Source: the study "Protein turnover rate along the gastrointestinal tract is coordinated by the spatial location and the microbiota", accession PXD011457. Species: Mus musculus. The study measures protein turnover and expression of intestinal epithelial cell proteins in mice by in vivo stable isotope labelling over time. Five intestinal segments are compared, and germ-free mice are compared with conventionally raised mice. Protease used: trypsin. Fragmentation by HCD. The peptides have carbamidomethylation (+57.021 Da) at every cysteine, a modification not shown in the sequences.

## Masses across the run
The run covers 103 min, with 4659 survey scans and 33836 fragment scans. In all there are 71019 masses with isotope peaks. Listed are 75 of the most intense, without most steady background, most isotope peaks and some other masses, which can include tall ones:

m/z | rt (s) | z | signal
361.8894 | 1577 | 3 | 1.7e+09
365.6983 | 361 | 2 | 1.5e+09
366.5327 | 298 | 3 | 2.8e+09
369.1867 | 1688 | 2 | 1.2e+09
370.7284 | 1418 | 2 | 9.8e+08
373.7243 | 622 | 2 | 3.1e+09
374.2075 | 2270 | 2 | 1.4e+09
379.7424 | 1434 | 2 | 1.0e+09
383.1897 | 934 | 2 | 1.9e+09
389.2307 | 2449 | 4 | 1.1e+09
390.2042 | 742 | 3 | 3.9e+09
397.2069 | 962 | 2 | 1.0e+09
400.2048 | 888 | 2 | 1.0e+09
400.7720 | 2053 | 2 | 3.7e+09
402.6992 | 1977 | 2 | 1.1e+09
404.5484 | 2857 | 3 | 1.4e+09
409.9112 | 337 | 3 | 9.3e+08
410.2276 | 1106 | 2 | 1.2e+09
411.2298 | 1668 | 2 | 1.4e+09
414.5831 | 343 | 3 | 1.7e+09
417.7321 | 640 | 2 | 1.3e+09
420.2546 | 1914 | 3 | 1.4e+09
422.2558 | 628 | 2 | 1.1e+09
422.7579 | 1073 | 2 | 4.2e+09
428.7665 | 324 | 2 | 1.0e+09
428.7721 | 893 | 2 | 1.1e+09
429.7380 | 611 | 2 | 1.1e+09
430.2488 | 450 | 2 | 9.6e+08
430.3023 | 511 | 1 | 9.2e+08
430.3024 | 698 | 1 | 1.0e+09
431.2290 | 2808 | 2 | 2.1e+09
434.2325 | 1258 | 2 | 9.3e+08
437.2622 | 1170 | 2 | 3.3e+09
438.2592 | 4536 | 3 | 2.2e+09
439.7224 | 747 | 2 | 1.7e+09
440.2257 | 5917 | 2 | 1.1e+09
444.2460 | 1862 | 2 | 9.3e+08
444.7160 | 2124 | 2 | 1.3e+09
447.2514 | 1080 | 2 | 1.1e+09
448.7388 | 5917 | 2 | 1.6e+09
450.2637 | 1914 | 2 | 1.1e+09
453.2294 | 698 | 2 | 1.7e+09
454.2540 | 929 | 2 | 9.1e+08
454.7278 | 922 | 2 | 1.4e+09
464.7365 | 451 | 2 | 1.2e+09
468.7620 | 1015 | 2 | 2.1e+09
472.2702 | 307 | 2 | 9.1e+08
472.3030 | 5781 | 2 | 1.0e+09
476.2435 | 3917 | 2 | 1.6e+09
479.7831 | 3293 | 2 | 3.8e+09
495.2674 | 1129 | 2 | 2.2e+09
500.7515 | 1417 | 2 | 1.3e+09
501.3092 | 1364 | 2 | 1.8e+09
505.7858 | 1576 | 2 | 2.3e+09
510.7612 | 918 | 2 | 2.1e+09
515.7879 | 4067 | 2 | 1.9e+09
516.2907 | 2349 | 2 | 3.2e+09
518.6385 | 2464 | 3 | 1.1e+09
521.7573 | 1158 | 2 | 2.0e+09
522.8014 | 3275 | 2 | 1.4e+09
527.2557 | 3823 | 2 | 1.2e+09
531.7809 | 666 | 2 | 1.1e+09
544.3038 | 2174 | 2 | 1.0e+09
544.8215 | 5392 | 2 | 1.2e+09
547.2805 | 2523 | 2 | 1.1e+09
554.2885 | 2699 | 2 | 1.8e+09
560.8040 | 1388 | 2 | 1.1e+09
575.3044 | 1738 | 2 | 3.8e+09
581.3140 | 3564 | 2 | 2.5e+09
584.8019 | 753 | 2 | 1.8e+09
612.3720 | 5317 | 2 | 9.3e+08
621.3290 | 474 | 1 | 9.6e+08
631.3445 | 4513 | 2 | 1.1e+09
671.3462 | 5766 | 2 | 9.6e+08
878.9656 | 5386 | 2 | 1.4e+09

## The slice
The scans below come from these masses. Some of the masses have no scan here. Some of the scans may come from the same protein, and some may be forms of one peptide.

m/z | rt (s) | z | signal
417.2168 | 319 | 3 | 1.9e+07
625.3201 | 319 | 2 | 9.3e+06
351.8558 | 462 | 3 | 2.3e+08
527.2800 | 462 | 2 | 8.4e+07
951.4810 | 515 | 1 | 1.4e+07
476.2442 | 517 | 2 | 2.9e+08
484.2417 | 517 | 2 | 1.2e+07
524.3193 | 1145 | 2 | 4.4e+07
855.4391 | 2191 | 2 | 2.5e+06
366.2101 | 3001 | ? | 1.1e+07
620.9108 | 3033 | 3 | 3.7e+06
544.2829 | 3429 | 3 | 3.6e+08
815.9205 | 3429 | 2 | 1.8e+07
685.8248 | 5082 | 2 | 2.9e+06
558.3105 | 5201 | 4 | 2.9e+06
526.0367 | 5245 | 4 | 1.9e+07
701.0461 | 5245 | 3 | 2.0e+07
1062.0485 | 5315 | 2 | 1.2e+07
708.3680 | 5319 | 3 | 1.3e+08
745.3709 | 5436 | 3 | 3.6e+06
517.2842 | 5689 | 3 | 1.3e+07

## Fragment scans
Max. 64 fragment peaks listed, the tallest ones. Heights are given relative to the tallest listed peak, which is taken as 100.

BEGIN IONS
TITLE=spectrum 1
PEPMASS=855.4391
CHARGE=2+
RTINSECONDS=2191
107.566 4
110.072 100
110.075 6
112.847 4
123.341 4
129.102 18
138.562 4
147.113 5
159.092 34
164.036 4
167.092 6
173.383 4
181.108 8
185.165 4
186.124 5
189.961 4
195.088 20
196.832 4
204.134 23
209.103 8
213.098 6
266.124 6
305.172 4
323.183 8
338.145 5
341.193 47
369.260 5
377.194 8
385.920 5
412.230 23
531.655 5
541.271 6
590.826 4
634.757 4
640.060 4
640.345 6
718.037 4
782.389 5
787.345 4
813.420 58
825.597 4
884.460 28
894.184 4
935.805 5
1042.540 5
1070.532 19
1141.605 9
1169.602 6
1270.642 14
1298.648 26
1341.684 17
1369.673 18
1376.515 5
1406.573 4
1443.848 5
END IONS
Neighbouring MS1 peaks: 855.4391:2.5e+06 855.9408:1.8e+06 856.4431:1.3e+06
Peak labels:
| m/z | ion |
|---|---|
| 110.072 | immonium H |
| 129.102 | y1-H2O |
| 147.113 | y1 |
| 159.092 | immonium W |
| 167.092 | internal HG-CO |
| 181.108 | internal AH-CO |
| 185.165 | a2 |
| 186.124 | y2-H2O |
| 195.088 | internal HG |
| 204.134 | y2 |
| 209.103 | internal AH |
| 266.124 | internal AHG |
| 323.183 | y3-H2O |
| 338.145 | internal EAH |
| 341.193 | y3 |
| 369.260 | b3 |
| 412.230 | y4 |
| 541.271 | y5 |
| 640.345 | y6 |
| 782.389 | b15²⁺ |
| 813.420 | b8 |
| 884.460 | b9 |
| 1042.540 | a10 |
| 1070.532 | b10 |
| 1141.605 | a11 |
| 1169.602 | b11 |
| 1298.648 | b12 |
| 1341.684 | a13 |
| 1369.673 | b13 |
Call: IVRASNGDAWVEAHGK, 99%
Protein: Stress-70 protein, mitochondrial (Hspa9, P38647)

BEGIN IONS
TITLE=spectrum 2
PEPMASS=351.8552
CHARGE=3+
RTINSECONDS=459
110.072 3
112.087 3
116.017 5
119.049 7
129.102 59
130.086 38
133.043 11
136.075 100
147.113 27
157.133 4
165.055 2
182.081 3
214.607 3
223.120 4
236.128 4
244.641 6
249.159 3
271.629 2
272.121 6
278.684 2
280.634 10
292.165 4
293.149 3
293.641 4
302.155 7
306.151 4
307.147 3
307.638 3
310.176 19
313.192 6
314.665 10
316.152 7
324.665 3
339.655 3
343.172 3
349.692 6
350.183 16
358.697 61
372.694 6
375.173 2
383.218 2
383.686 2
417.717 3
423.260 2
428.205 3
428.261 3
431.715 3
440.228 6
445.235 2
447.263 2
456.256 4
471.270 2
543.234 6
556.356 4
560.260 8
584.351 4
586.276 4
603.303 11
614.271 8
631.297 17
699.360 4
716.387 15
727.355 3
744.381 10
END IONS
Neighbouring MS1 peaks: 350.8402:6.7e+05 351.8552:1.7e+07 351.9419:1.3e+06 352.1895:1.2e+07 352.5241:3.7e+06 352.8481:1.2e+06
Peak labels:
| m/z | ion |
|---|---|
| 112.087 | immonium R-NH3 |
| 129.102 | y1-H2O |
| 130.086 | y1-NH3 |
| 133.043 | a1 |
| 136.075 | immonium Y |
| 147.113 | y1 |
| 214.607 | b3-NH3²⁺ |
| 223.120 | b3²⁺ |
| 271.629 | b4-H2O²⁺ |
| 272.121 | b4-NH3²⁺ |
| 280.634 | b4²⁺ |
| 292.165 | y2-H2O |
| 293.149 | y2-NH3 |
| 307.147 | b5-H2O²⁺ |
| 307.638 | b5-NH3²⁺ |
| 310.176 | y2 |
| 316.152 | b5²⁺ |
| 343.172 | internal RDA |
| 372.694 | b6²⁺ |
| 383.218 | y6²⁺ |
| 423.260 | y3 |
| 428.205 | b3-NH3 |
| 445.235 | b3 |
| 447.263 | y7²⁺ |
| 456.256 | internal RDAI |
| 471.270 | internal KRDA |
| 543.234 | b4-NH3 |
| 560.260 | b4 |
| 603.303 | a5 |
| 614.271 | b5-NH3 |
| 631.297 | b5 |
| 716.387 | a6 |
| 727.355 | b6-NH3 |
| 744.381 | b6 |
Call: CKRDAIYK, 99%
Protein: Sulfotransferase 1 family member D1 (Sult1d1, Q3UZZ6)

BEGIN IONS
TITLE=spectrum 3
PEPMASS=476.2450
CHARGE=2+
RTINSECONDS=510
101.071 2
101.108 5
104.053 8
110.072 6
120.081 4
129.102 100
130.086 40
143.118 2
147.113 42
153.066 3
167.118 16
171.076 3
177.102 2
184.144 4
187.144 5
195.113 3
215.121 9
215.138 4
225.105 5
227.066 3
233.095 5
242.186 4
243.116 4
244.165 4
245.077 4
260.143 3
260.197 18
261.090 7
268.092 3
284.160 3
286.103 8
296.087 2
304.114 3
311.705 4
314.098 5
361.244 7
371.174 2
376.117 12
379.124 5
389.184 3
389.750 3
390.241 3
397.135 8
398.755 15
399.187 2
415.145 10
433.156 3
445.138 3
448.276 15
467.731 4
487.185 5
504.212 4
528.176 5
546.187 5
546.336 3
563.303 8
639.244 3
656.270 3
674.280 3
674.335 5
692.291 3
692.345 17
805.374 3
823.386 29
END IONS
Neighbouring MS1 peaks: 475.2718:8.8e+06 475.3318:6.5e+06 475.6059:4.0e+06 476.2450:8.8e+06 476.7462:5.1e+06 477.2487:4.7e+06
Peak labels:
| m/z | ion |
|---|---|
| 101.108 | a1 |
| 104.053 | immonium M |
| 129.102 | y1-H2O |
| 130.086 | y1-NH3 |
| 147.113 | y1 |
| 187.144 | internal TL-CO |
| 215.138 | internal TL |
| 227.066 | internal ED-H2O |
| 233.095 | internal ME-CO |
| 242.186 | y2-H2O |
| 243.116 | b2-NH3 |
| 245.077 | internal ED |
| 260.143 | b2 |
| 260.197 | y2 |
| 261.090 | internal ME |
| 286.103 | internal DST-H2O |
| 304.114 | internal DST |
| 361.244 | y3 |
| 371.174 | b3-H2O |
| 376.117 | internal MED |
| 389.184 | b3 |
| 433.156 | internal EDST |
| 448.276 | y4 |
| 467.731 | prec-NH3²⁺ |
| 487.185 | b4-NH3 |
| 504.212 | b4 |
| 563.303 | y5 |
| 674.280 | b6-H2O |
| 674.335 | y6-H2O |
| 692.291 | b6 |
| 692.345 | y6 |
| 805.374 | b7 |
| 823.386 | y7 |
Call: KMEDSTLK, 99%
Protein: Sulfotransferase 1 family member D1 (Sult1d1, Q3UZZ6)

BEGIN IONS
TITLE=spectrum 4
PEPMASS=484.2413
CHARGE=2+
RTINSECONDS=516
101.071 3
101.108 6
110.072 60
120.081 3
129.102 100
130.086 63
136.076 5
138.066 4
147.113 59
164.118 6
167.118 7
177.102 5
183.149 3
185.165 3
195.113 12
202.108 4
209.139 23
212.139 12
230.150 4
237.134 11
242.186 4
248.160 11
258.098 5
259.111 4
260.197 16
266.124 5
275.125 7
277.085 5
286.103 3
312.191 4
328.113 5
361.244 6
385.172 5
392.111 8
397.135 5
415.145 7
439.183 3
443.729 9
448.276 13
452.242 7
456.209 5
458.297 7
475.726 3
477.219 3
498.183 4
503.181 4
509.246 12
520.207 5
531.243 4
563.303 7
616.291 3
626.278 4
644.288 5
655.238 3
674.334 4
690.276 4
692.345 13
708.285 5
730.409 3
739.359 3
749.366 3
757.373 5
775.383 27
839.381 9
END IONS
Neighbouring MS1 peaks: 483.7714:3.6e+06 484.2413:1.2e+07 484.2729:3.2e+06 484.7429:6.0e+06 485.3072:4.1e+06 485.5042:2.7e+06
Relative to scan 3, this peptide measures about 15.99 Da heavier. Recurring here: scan 3's y1, y2, y3, y4, y5 and y6. Moved by the same mass: scan 3's b4 to 520.207, b6 to 708.285, y7 to 839.381.
Peak labels:
| m/z | ion |
|---|---|
| 101.108 | a1 |
| 129.102 | y1-H2O |
| 130.086 | y1-NH3 |
| 147.113 | y1 |
| 212.139 | b2-CH4SO |
| 242.186 | y2-H2O |
| 259.111 | b2-NH3 |
| 260.197 | y2 |
| 361.244 | y3 |
| 392.111 | internal M[Oxidation]ED |
| 448.276 | y4 |
| 452.242 | prec-CH4SO²⁺ |
| 456.209 | b4-CH4SO |
| 475.726 | prec-NH3²⁺ |
| 503.181 | b4-NH3 |
| 520.207 | b4 |
| 563.303 | y5 |
| 644.288 | b6-CH4SO |
| 674.334 | y6-H2O |
| 690.276 | b6-H2O |
| 692.345 | y6 |
| 708.285 | b6 |
| 757.373 | b7-CH4SO |
| 775.383 | y7-CH4SO |
| 839.381 | y7 |
Call: KM[Oxidation]EDSTLK, 99%
Protein: Sulfotransferase 1 family member D1 (Sult1d1, Q3UZZ6)

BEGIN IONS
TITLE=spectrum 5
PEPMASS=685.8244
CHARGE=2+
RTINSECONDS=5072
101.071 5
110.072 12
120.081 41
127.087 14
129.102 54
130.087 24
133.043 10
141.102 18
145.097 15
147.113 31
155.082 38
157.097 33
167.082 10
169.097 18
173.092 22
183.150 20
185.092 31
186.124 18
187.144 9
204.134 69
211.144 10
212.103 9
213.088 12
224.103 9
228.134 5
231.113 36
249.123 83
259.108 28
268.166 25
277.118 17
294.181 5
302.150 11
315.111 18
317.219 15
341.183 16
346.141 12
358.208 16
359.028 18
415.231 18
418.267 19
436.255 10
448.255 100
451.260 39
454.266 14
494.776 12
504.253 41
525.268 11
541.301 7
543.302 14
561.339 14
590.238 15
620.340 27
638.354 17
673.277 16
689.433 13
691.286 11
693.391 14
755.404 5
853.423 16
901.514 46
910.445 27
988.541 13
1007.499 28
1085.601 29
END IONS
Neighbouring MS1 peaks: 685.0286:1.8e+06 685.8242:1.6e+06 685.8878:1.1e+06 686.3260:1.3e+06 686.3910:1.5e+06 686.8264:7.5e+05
Peak labels:
| m/z | ion |
|---|---|
| 101.071 | immonium Q |
| 120.081 | immonium F |
| 129.102 | y1-H2O |
| 130.087 | y1-NH3 |
| 133.043 | immonium C(cam) |
| 147.113 | y1 |
| 186.124 | y2-H2O |
| 204.134 | y2 |
| 249.123 | a2 |
| 259.108 | b2-H2O |
| 277.118 | b2 |
| 315.111 | internal PGC |
| 317.219 | y3 |
| 346.141 | b3-H2O |
| 418.267 | y4 |
| 504.253 | y9²⁺ |
| 590.238 | internal PGCFQ |
| 691.286 | internal PGCFQT |
| 693.391 | y6 |
| 853.423 | y7 |
| 910.445 | y8 |
| 1007.499 | y9 |
Call: EFSPGCFQTIGK, 99%
Protein: Toll-like receptor 3 (Tlr3, Q99MB1)
Looks chimeric with: ATLPSPDKLPGFK (2+, m/z 685.89): b2 173.092, y2 294.181, y4 448.255, y5 561.339, y6 689.433, y8 901.514, y9 988.541, y10 1085.601

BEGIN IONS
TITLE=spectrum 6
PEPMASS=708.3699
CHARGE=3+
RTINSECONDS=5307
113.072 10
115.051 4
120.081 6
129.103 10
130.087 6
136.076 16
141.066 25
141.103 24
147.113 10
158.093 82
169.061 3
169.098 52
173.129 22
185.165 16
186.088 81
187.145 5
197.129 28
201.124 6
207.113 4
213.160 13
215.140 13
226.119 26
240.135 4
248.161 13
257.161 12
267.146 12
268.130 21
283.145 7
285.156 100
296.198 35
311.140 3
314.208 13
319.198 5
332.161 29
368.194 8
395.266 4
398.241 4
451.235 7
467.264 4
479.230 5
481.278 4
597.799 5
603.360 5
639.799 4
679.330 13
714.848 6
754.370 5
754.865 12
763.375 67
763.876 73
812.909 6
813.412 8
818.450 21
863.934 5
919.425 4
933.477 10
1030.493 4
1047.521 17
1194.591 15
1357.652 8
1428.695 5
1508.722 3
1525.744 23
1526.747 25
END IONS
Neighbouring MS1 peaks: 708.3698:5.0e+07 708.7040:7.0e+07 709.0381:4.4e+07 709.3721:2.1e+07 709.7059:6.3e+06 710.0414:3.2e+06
Peak labels:
| m/z | ion |
|---|---|
| 120.081 | immonium F |
| 129.103 | y1-H2O |
| 130.087 | y1-NH3 |
| 136.076 | immonium Y |
| 141.103 | internal PA-CO |
| 147.113 | y1 |
| 158.093 | a2 |
| 169.061 | b2-NH3 |
| 169.098 | internal PA |
| 173.129 | internal TV-CO |
| 185.165 | internal VI-CO |
| 186.088 | b2 |
| 187.145 | internal IT-CO |
| 197.129 | internal VP |
| 201.124 | internal TV |
| 213.160 | internal VI |
| 215.140 | internal IT |
| 248.161 | y2 |
| 257.161 | a3 |
| 267.146 | b3-H2O |
| 268.130 | b3-NH3 |
| 283.145 | internal YF-CO |
| 285.156 | b3 |
| 296.198 | internal VIT-H2O |
| 311.140 | internal YF |
| 314.208 | internal VIT |
| 319.198 | y3 |
| 332.161 | internal PAY |
| 398.241 | b4 |
| 479.230 | internal PAYF |
| 481.278 | b5-H2O |
| 597.799 | y10²⁺ |
| 603.360 | y5 |
| 679.330 | y11²⁺ |
| 714.848 | y12²⁺ |
| 754.370 | y13-H2O²⁺ |
| 754.865 | y13-NH3²⁺ |
| 763.375 | y13²⁺ |
| 763.876 | y13²⁺ isotope |
| 812.909 | y14²⁺ |
| 813.412 | y14²⁺ isotope |
| 818.450 | y7 |
| 933.477 | y8 |
| 1030.493 | y9-NH3 |
| 1047.521 | y9 |
| 1194.591 | y10 |
| 1357.652 | y11 |
| 1428.695 | y12 |
| 1508.722 | y13-NH3 |
| 1525.744 | y13 |
| 1526.747 | y13 isotope |
Call: NAVITVPAYFNDSQRQATK, 99%
Protein: Stress-70 protein, mitochondrial (Hspa9, P38647) (or a close relative)

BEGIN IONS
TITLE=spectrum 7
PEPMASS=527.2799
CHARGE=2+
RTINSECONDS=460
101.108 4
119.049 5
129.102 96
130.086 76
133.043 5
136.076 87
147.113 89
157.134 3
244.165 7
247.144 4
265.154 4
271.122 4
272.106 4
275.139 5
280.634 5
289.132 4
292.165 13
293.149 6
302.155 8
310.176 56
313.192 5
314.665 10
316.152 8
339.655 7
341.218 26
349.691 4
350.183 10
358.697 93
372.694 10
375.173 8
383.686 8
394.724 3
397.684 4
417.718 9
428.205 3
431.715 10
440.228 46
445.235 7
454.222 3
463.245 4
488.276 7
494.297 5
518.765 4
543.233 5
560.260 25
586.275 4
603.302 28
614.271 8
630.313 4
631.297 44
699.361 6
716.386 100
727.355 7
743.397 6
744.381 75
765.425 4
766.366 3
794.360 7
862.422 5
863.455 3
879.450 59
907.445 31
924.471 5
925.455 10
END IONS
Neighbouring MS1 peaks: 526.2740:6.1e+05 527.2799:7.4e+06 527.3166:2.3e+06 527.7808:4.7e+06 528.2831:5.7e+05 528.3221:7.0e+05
Same neutral mass as scan 2, at another charge and at about the same time. The peaks in common include scan 2's b4, b4²⁺, b5, b5²⁺, b6, b6²⁺, y1 and y2.
Peak labels:
| m/z | ion |
|---|---|
| 101.108 | immonium K |
| 129.102 | y1-H2O |
| 130.086 | y1-NH3 |
| 133.043 | a1 |
| 136.076 | immonium Y |
| 147.113 | y1 |
| 271.122 | b2-H2O |
| 272.106 | b2-NH3 |
| 280.634 | b4²⁺ |
| 289.132 | b2 |
| 292.165 | y2-H2O |
| 293.149 | y2-NH3 |
| 310.176 | y2 |
| 316.152 | b5²⁺ |
| 372.694 | b6²⁺ |
| 428.205 | b3-NH3 |
| 445.235 | b3 |
| 454.222 | b7²⁺ |
| 494.297 | y4 |
| 518.765 | prec-NH3²⁺ |
| 543.233 | b4-NH3 |
| 560.260 | b4 |
| 603.302 | a5 |
| 614.271 | b5-NH3 |
| 631.297 | b5 |
| 716.386 | a6 |
| 727.355 | b6-NH3 |
| 744.381 | b6 |
| 765.425 | y6 |
| 879.450 | a7 |
| 907.445 | b7 |
Call: CKRDAIYK, 99%
Protein: Sulfotransferase 1 family member D1 (Sult1d1, Q3UZZ6)

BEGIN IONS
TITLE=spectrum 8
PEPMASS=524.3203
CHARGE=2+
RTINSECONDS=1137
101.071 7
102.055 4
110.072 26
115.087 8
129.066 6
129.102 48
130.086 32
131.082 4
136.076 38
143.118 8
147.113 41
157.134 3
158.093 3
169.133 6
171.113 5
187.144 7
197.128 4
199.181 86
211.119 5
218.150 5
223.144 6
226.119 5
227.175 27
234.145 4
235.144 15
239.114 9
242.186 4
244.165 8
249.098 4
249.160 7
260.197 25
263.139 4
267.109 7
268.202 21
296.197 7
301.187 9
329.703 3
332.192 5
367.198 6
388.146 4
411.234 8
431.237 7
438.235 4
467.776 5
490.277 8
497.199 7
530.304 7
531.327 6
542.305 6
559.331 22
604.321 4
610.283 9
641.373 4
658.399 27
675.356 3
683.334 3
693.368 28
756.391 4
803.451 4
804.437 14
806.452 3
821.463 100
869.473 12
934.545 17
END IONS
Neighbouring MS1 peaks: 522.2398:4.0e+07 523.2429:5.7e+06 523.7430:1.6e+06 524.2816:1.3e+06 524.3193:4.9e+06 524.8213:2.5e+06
Peak labels:
| m/z | ion |
|---|---|
| 129.102 | y1-H2O |
| 130.086 | y1-NH3 |
| 136.076 | immonium Y |
| 143.118 | internal VA-CO |
| 147.113 | y1 |
| 171.113 | internal VA |
| 199.181 | a2 |
| 218.150 | y2 |
| 227.175 | b2 |
| 235.144 | internal YV-CO |
| 263.139 | internal YV |
| 329.703 | y6²⁺ |
| 332.192 | y3 |
| 411.234 | y7²⁺ |
| 467.776 | y8²⁺ |
| 490.277 | internal YVAR |
| 542.305 | y5-NH3 |
| 559.331 | y5 |
| 641.373 | y6-NH3 |
| 658.399 | y6 |
| 804.437 | y7-NH3 |
| 821.463 | y7 |
| 934.545 | y8 |
Call: IIYVARNAK, 99%
Protein: Sulfotransferase 1 family member D1 (Sult1d1, Q3UZZ6) (or a close relative)

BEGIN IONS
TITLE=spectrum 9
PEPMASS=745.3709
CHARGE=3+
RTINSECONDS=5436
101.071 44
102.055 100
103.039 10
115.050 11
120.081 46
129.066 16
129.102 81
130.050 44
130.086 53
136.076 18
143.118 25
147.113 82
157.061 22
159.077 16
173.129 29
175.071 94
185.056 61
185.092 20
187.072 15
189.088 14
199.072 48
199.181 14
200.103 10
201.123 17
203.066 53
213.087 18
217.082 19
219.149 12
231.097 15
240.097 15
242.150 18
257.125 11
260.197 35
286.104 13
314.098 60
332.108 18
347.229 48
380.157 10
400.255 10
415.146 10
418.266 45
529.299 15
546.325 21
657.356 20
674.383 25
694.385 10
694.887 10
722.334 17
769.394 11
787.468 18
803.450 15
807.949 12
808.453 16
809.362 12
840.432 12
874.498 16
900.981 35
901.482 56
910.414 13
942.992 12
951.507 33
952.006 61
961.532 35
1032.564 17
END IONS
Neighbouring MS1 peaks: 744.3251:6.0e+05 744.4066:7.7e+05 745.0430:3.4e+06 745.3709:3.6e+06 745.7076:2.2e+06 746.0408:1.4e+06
Peak labels:
| m/z | ion |
|---|---|
| 101.071 | immonium Q |
| 102.055 | immonium E |
| 129.102 | y1-H2O |
| 130.086 | y1-NH3 |
| 147.113 | y1 |
| 159.077 | internal TG |
| 175.071 | a2 |
| 185.056 | b2-H2O |
| 187.072 | internal GE |
| 189.088 | internal SE-CO |
| 199.072 | internal SE-H2O |
| 200.103 | internal QA |
| 201.123 | y4-NH3²⁺ |
| 203.066 | b2 |
| 213.087 | internal ET-H2O |
| 217.082 | internal SE |
| 231.097 | internal ET |
| 242.150 | internal LQ |
| 257.125 | internal QQ |
| 260.197 | y2 |
| 314.098 | b3-H2O |
| 332.108 | b3 |
| 347.229 | y3 |
| 400.255 | y4-H2O |
| 415.146 | b4-H2O |
| 418.266 | y4 |
| 529.299 | y5-NH3 |
| 546.325 | y5 |
| 657.356 | y6-NH3 |
| 674.383 | y6 |
| 694.385 | y13²⁺ |
| 694.887 | y13²⁺ isotope |
| 787.468 | y7 |
| 807.949 | y15²⁺ |
| 808.453 | y15²⁺ isotope |
| 874.498 | y8 |
| 900.981 | y17²⁺ |
| 901.482 | y17²⁺ isotope |
| 942.992 | y18-NH3²⁺ |
| 951.507 | y18²⁺ |
| 952.006 | y18²⁺ isotope |
| 961.532 | y9 |
| 1032.564 | y10 |
Call: DSETGENIRQAASSLQQASLK selected as M+1, 65% or DSETGEN[Deamidated]IRQAASSLQQASLK, 20%
Protein: Stress-70 protein, mitochondrial (Hspa9, P38647)

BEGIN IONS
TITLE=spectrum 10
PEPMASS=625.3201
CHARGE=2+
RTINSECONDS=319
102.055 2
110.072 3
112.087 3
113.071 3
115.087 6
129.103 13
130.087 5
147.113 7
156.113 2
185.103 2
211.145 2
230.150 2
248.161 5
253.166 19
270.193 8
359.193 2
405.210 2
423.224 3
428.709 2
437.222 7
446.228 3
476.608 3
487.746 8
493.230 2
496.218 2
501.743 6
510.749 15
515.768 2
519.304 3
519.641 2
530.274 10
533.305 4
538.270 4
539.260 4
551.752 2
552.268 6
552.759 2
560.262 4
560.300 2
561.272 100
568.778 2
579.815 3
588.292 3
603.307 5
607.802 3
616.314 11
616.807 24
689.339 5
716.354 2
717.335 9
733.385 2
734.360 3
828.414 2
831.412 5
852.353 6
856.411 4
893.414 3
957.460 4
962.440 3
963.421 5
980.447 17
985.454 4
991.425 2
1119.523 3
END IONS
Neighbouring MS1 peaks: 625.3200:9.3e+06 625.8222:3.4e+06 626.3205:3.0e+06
Peak labels:
| m/z | ion |
|---|---|
| 102.055 | immonium E |
| 112.087 | immonium R-NH3 |
| 129.103 | y1-H2O |
| 130.087 | y1-NH3 |
| 147.113 | y1 |
| 230.150 | y2-H2O |
| 248.161 | y2 |
| 253.166 | b2-NH3 |
| 270.193 | b2 |
| 359.193 | y3-H2O |
| 428.709 | b7-NH3²⁺ |
| 437.222 | b7²⁺ |
| 493.230 | b8-NH3²⁺ |
| 501.743 | b8²⁺ |
| 533.305 | y4 |
| 552.268 | b9²⁺ |
| 560.262 | y9-NH3²⁺ |
| 560.300 | a5 |
| 568.778 | y9²⁺ |
| 588.292 | b5 |
| 616.314 | prec-H2O²⁺ |
| 616.807 | prec-NH3²⁺ |
| 689.339 | a6 |
| 716.354 | y6-NH3 |
| 717.335 | b6 |
| 733.385 | y6 |
| 856.411 | b7-NH3 |
| 893.414 | y7 |
| 962.440 | y8-H2O |
| 963.421 | y8-NH3 |
| 980.447 | y8 |
| 985.454 | b8-NH3 |
| 1119.523 | y9-NH3 |
Call: IRSCAERETK, 99%
Protein: Protein FRG1 (Frg1, P97376)

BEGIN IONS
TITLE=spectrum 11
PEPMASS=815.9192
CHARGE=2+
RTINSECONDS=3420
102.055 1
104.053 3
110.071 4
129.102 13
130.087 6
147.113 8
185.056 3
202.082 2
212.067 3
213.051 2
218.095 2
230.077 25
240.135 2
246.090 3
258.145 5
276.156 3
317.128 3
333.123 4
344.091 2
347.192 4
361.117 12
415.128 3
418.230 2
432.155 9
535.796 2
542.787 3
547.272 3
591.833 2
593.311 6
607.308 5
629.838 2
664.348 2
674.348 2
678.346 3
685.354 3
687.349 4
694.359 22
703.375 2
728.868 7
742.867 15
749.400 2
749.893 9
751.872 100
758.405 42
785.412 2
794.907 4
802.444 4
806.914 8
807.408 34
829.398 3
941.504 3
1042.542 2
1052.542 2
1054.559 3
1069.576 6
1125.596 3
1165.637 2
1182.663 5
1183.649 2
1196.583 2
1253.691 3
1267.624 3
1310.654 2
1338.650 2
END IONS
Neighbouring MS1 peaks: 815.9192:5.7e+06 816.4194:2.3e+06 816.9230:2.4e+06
Peak labels:
| m/z | ion |
|---|---|
| 102.055 | immonium E |
| 104.053 | immonium M |
| 129.102 | y1-H2O |
| 130.087 | y1-NH3 |
| 147.113 | y1 |
| 202.082 | a2 |
| 212.067 | b2-H2O |
| 213.051 | b2-NH3 |
| 218.095 | internal NM-CO |
| 230.077 | b2 |
| 246.090 | internal NM |
| 258.145 | y2-H2O |
| 276.156 | y2 |
| 317.128 | internal NMA |
| 333.123 | a3 |
| 344.091 | b3-NH3 |
| 347.192 | y3 |
| 361.117 | b3 |
| 415.128 | b4-NH3 |
| 418.230 | y4 |
| 432.155 | b4 |
| 542.787 | b9²⁺ |
| 547.272 | y5 |
| 591.833 | y10-NH3²⁺ |
| 607.308 | b10²⁺ |
| 678.346 | b12²⁺ |
| 703.375 | y6 |
| 742.867 | b13²⁺ |
| 749.400 | y13-H2O²⁺ |
| 749.893 | y13-NH3²⁺ |
| 758.405 | y13²⁺ |
| 785.412 | y7-NH3 |
| 802.444 | y7 |
| 806.914 | prec-H2O²⁺ |
| 807.408 | prec-NH3²⁺ |
| 829.398 | b7 |
| 1069.576 | y9-NH3 |
| 1182.663 | y10-NH3 |
| 1196.583 | b10-NH3 |
| 1253.691 | y11-NH3 |
| 1267.624 | b11-NH3 |
| 1338.650 | b12-NH3 |
Call: DNMALQRVREAAEK, 99%
Protein: Stress-70 protein, mitochondrial (Hspa9, P38647)

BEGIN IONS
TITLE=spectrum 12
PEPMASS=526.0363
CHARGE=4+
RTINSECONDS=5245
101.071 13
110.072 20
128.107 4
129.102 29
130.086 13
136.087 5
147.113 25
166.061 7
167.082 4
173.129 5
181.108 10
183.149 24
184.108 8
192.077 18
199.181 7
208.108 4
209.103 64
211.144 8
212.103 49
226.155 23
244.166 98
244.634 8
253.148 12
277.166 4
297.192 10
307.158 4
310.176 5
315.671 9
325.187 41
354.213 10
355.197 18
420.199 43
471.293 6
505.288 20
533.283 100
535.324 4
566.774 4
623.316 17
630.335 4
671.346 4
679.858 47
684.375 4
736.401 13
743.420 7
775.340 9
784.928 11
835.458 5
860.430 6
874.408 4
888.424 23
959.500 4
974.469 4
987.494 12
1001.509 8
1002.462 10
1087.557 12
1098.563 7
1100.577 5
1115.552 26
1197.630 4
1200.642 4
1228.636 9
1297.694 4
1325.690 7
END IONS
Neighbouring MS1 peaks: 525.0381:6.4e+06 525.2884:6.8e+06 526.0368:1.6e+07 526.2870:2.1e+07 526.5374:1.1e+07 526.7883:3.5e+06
Peak labels:
| m/z | ion |
|---|---|
| 101.071 | immonium Q |
| 110.072 | immonium H |
| 129.102 | y1-H2O |
| 130.086 | y1-NH3 |
| 147.113 | y1 |
| 181.108 | a2 |
| 183.149 | internal LP-CO |
| 184.108 | internal PN-CO |
| 209.103 | b2 |
| 211.144 | internal LP |
| 212.103 | internal PN |
| 226.155 | y2-H2O |
| 244.166 | y2 |
| 307.158 | b6-NH3²⁺ |
| 315.671 | b6²⁺ |
| 325.187 | internal PNL |
| 354.213 | y3-H2O |
| 355.197 | y3-NH3 |
| 420.199 | b4 |
| 471.293 | y4 |
| 505.288 | a5 |
| 533.283 | b5 |
| 535.324 | internal PNLPI |
| 566.774 | y9²⁺ |
| 623.316 | y10²⁺ |
| 630.335 | b6 |
| 671.346 | y11-NH3²⁺ |
| 679.858 | y11²⁺ |
| 736.401 | y12²⁺ |
| 743.420 | b7 |
| 784.928 | y13²⁺ |
Call: AHPNLPILIRECSEVQPK, 99%
Protein: NADH dehydrogenase [ubiquinone] 1 alpha subcomplex subunit 2 (Ndufa2, Q9CQ75)

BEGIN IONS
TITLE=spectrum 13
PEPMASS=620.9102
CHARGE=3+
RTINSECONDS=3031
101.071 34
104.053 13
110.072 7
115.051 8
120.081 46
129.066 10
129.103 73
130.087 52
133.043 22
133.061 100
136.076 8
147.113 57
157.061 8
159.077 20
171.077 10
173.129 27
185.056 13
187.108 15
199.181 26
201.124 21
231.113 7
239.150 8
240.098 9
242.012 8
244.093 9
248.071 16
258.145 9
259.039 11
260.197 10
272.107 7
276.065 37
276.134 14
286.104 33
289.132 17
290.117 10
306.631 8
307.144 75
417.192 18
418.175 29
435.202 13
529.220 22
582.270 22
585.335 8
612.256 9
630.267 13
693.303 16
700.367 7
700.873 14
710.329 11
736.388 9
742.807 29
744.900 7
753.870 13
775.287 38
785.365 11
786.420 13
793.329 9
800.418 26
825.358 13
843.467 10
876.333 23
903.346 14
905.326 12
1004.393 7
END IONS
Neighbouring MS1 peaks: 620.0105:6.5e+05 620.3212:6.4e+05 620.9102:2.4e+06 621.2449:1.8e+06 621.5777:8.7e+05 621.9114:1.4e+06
Peak labels:
| m/z | ion |
|---|---|
| 101.071 | immonium Q |
| 104.053 | immonium M |
| 120.081 | immonium F |
| 129.103 | y1-H2O |
| 130.087 | y1-NH3 |
| 133.043 | immonium C(cam) |
| 147.113 | y1 |
| 248.071 | a2 |
| 276.065 | b2 |
| 289.132 | y2-H2O |
| 290.117 | y2-NH3 |
| 306.631 | b5-H2O²⁺ |
| 307.144 | y2 |
| 417.192 | y3-H2O |
| 418.175 | y3-NH3 |
| 435.202 | y3 |
| 529.220 | y12³⁺ |
| 582.270 | y4 |
| 612.256 | b5-H2O |
| 630.267 | b5 |
| 693.303 | y5-NH3 |
| 710.329 | y5 |
| 742.807 | y11²⁺ |
| 775.287 | internal PRCDMD |
| 793.329 | y12²⁺ |
| 825.358 | y6 |
| 905.326 | b7 |
Call: DCTPRCDMDQFQCK, 99%
Protein: Prolow-density lipoprotein receptor-related protein 1 (Lrp1, Q91ZX7)

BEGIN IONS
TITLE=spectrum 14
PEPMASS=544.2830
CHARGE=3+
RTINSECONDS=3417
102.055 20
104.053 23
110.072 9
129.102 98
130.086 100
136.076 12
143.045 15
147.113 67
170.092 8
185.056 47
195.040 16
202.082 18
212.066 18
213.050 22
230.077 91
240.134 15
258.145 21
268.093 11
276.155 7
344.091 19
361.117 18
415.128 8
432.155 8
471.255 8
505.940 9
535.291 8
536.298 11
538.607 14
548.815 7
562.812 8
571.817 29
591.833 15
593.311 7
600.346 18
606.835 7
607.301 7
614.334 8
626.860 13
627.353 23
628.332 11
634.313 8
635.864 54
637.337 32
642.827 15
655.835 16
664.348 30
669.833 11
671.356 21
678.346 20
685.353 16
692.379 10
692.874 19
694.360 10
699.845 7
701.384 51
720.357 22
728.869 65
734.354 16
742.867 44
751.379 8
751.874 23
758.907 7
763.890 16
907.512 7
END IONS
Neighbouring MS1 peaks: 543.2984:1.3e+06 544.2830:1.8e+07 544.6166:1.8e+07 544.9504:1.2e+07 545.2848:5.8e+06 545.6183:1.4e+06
Same neutral mass as scan 11, in a different charge state and at about the same time. Recurring here: that scan's b2, b3, b4, b12²⁺, b13²⁺, y1 and y2.
Peak labels:
| m/z | ion |
|---|---|
| 102.055 | immonium E |
| 104.053 | immonium M |
| 129.102 | y1-H2O |
| 130.086 | y1-NH3 |
| 147.113 | y1 |
| 202.082 | a2 |
| 212.066 | b2-H2O |
| 213.050 | b2-NH3 |
| 230.077 | b2 |
| 258.145 | y2-H2O |
| 276.155 | y2 |
| 344.091 | b3-NH3 |
| 361.117 | b3 |
| 415.128 | b4-NH3 |
| 432.155 | b4 |
| 505.940 | y13³⁺ |
| 535.291 | y9-NH3²⁺ |
| 538.607 | prec-NH3³⁺ |
| 591.833 | y10-NH3²⁺ |
| 600.346 | y10²⁺ |
| 626.860 | y11-H2O²⁺ |
| 627.353 | y11-NH3²⁺ |
| 634.313 | b11-NH3²⁺ |
| 635.864 | y11²⁺ |
| 642.827 | b11²⁺ |
| 669.833 | b12-NH3²⁺ |
| 678.346 | b12²⁺ |
| 692.379 | y12-H2O²⁺ |
| 692.874 | y12-NH3²⁺ |
| 701.384 | y12²⁺ |
| 734.354 | b13-NH3²⁺ |
| 742.867 | b13²⁺ |
Call: DNMALQRVREAAEK, 99%
Protein: Stress-70 protein, mitochondrial (Hspa9, P38647)

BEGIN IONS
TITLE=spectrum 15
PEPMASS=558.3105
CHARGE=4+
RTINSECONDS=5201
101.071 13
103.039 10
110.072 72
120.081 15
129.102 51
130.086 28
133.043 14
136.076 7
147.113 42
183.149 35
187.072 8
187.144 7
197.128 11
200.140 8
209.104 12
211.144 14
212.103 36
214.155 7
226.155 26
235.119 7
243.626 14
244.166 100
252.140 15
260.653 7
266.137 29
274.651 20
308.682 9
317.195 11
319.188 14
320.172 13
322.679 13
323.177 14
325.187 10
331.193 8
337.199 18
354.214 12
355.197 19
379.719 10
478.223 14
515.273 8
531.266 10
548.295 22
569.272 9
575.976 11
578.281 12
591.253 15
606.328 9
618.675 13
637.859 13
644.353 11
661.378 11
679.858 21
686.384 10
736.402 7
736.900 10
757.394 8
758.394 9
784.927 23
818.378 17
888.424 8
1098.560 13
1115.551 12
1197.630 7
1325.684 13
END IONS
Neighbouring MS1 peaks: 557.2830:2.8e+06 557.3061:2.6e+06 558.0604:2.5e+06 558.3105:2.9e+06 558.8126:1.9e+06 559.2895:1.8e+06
Peak labels:
| m/z | ion |
|---|---|
| 101.071 | immonium Q |
| 110.072 | immonium H |
| 129.102 | y1-H2O |
| 130.086 | y1-NH3 |
| 133.043 | immonium C(cam) |
| 147.113 | y1 |
| 183.149 | internal LP-CO |
| 200.140 | b2 |
| 209.104 | internal AH |
| 211.144 | internal LP |
| 212.103 | internal PN |
| 226.155 | y2-H2O |
| 235.119 | internal HP |
| 244.166 | y2 |
| 266.137 | b5-NH3²⁺ |
| 274.651 | b5²⁺ |
| 319.188 | b3-H2O |
| 320.172 | b3-NH3 |
| 322.679 | b6-NH3²⁺ |
| 325.187 | internal PNL |
| 331.193 | b6²⁺ |
| 337.199 | b3 |
| 354.214 | y3-H2O |
| 355.197 | y3-NH3 |
| 379.719 | b7²⁺ |
| 531.266 | b5-NH3 |
| 548.295 | b5 |
| 644.353 | b6-NH3 |
| 661.378 | b6 |
| 679.858 | y11²⁺ |
| 736.402 | y12²⁺ |
| 736.900 | y12²⁺ isotope |
| 784.927 | y13²⁺ |
Call: KAHPNLPILIRECSEVQPK selected as M+1, 90%
Protein: NADH dehydrogenase [ubiquinone] 1 alpha subcomplex subunit 2 (Ndufa2, Q9CQ75)

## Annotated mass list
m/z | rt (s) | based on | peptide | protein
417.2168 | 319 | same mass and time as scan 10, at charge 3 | IRSCAERETK | Frg1
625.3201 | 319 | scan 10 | IRSCAERETK | Frg1
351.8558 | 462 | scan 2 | CKRDAIYK | Sult1d1
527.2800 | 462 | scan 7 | CKRDAIYK | Sult1d1
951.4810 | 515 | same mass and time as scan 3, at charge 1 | KMEDSTLK | Sult1d1
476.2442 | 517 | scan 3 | KMEDSTLK | Sult1d1
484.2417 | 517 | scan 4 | KM[Oxidation]EDSTLK | Sult1d1
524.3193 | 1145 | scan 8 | IIYVARNAK | Sult1d1 (or a close relative)
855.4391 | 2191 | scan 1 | IVRASNGDAWVEAHGK | Hspa9
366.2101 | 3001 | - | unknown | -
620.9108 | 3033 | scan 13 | DCTPRCDMDQFQCK | Lrp1
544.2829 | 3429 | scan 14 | DNMALQRVREAAEK | Hspa9
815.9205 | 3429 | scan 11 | DNMALQRVREAAEK | Hspa9
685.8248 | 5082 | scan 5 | EFSPGCFQTIGK | Tlr3
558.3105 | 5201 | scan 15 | KAHPNLPILIRECSEVQPK selected as M+1 | Ndufa2
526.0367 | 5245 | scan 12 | AHPNLPILIRECSEVQPK | Ndufa2
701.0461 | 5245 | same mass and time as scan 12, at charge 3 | AHPNLPILIRECSEVQPK | Ndufa2
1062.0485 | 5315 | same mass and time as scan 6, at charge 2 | NAVITVPAYFNDSQRQATK | Hspa9 (or a close relative)
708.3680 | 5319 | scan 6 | NAVITVPAYFNDSQRQATK | Hspa9 (or a close relative)
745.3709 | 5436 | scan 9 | DSETGENIRQAASSLQQASLK selected as M+1 (modification uncertain) | Hspa9
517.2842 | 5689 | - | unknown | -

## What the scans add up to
- Scans 1, 6, 9, 11 and 14: 4 peptides of Stress-70 protein, mitochondrial (Hspa9, P38647). These scans cover residues 144-159, 188-206, 301-314 and 626-646 of its 679 residues. 1 of the peptides could also come from a close relative.
- Scans 2, 3, 4, 7 and 8: 3 peptides of Sulfotransferase 1 family member D1 (Sult1d1, Q3UZZ6). These scans cover residues 70-77, 125-133 and 283-290 of its 295 residues. 1 of the peptides could also come from a close relative.
- Scans 12 and 15: 2 peptides of NADH dehydrogenase [ubiquinone] 1 alpha subcomplex subunit 2 (Ndufa2, Q9CQ75). These scans cover residues 46-64 of its 99 residues.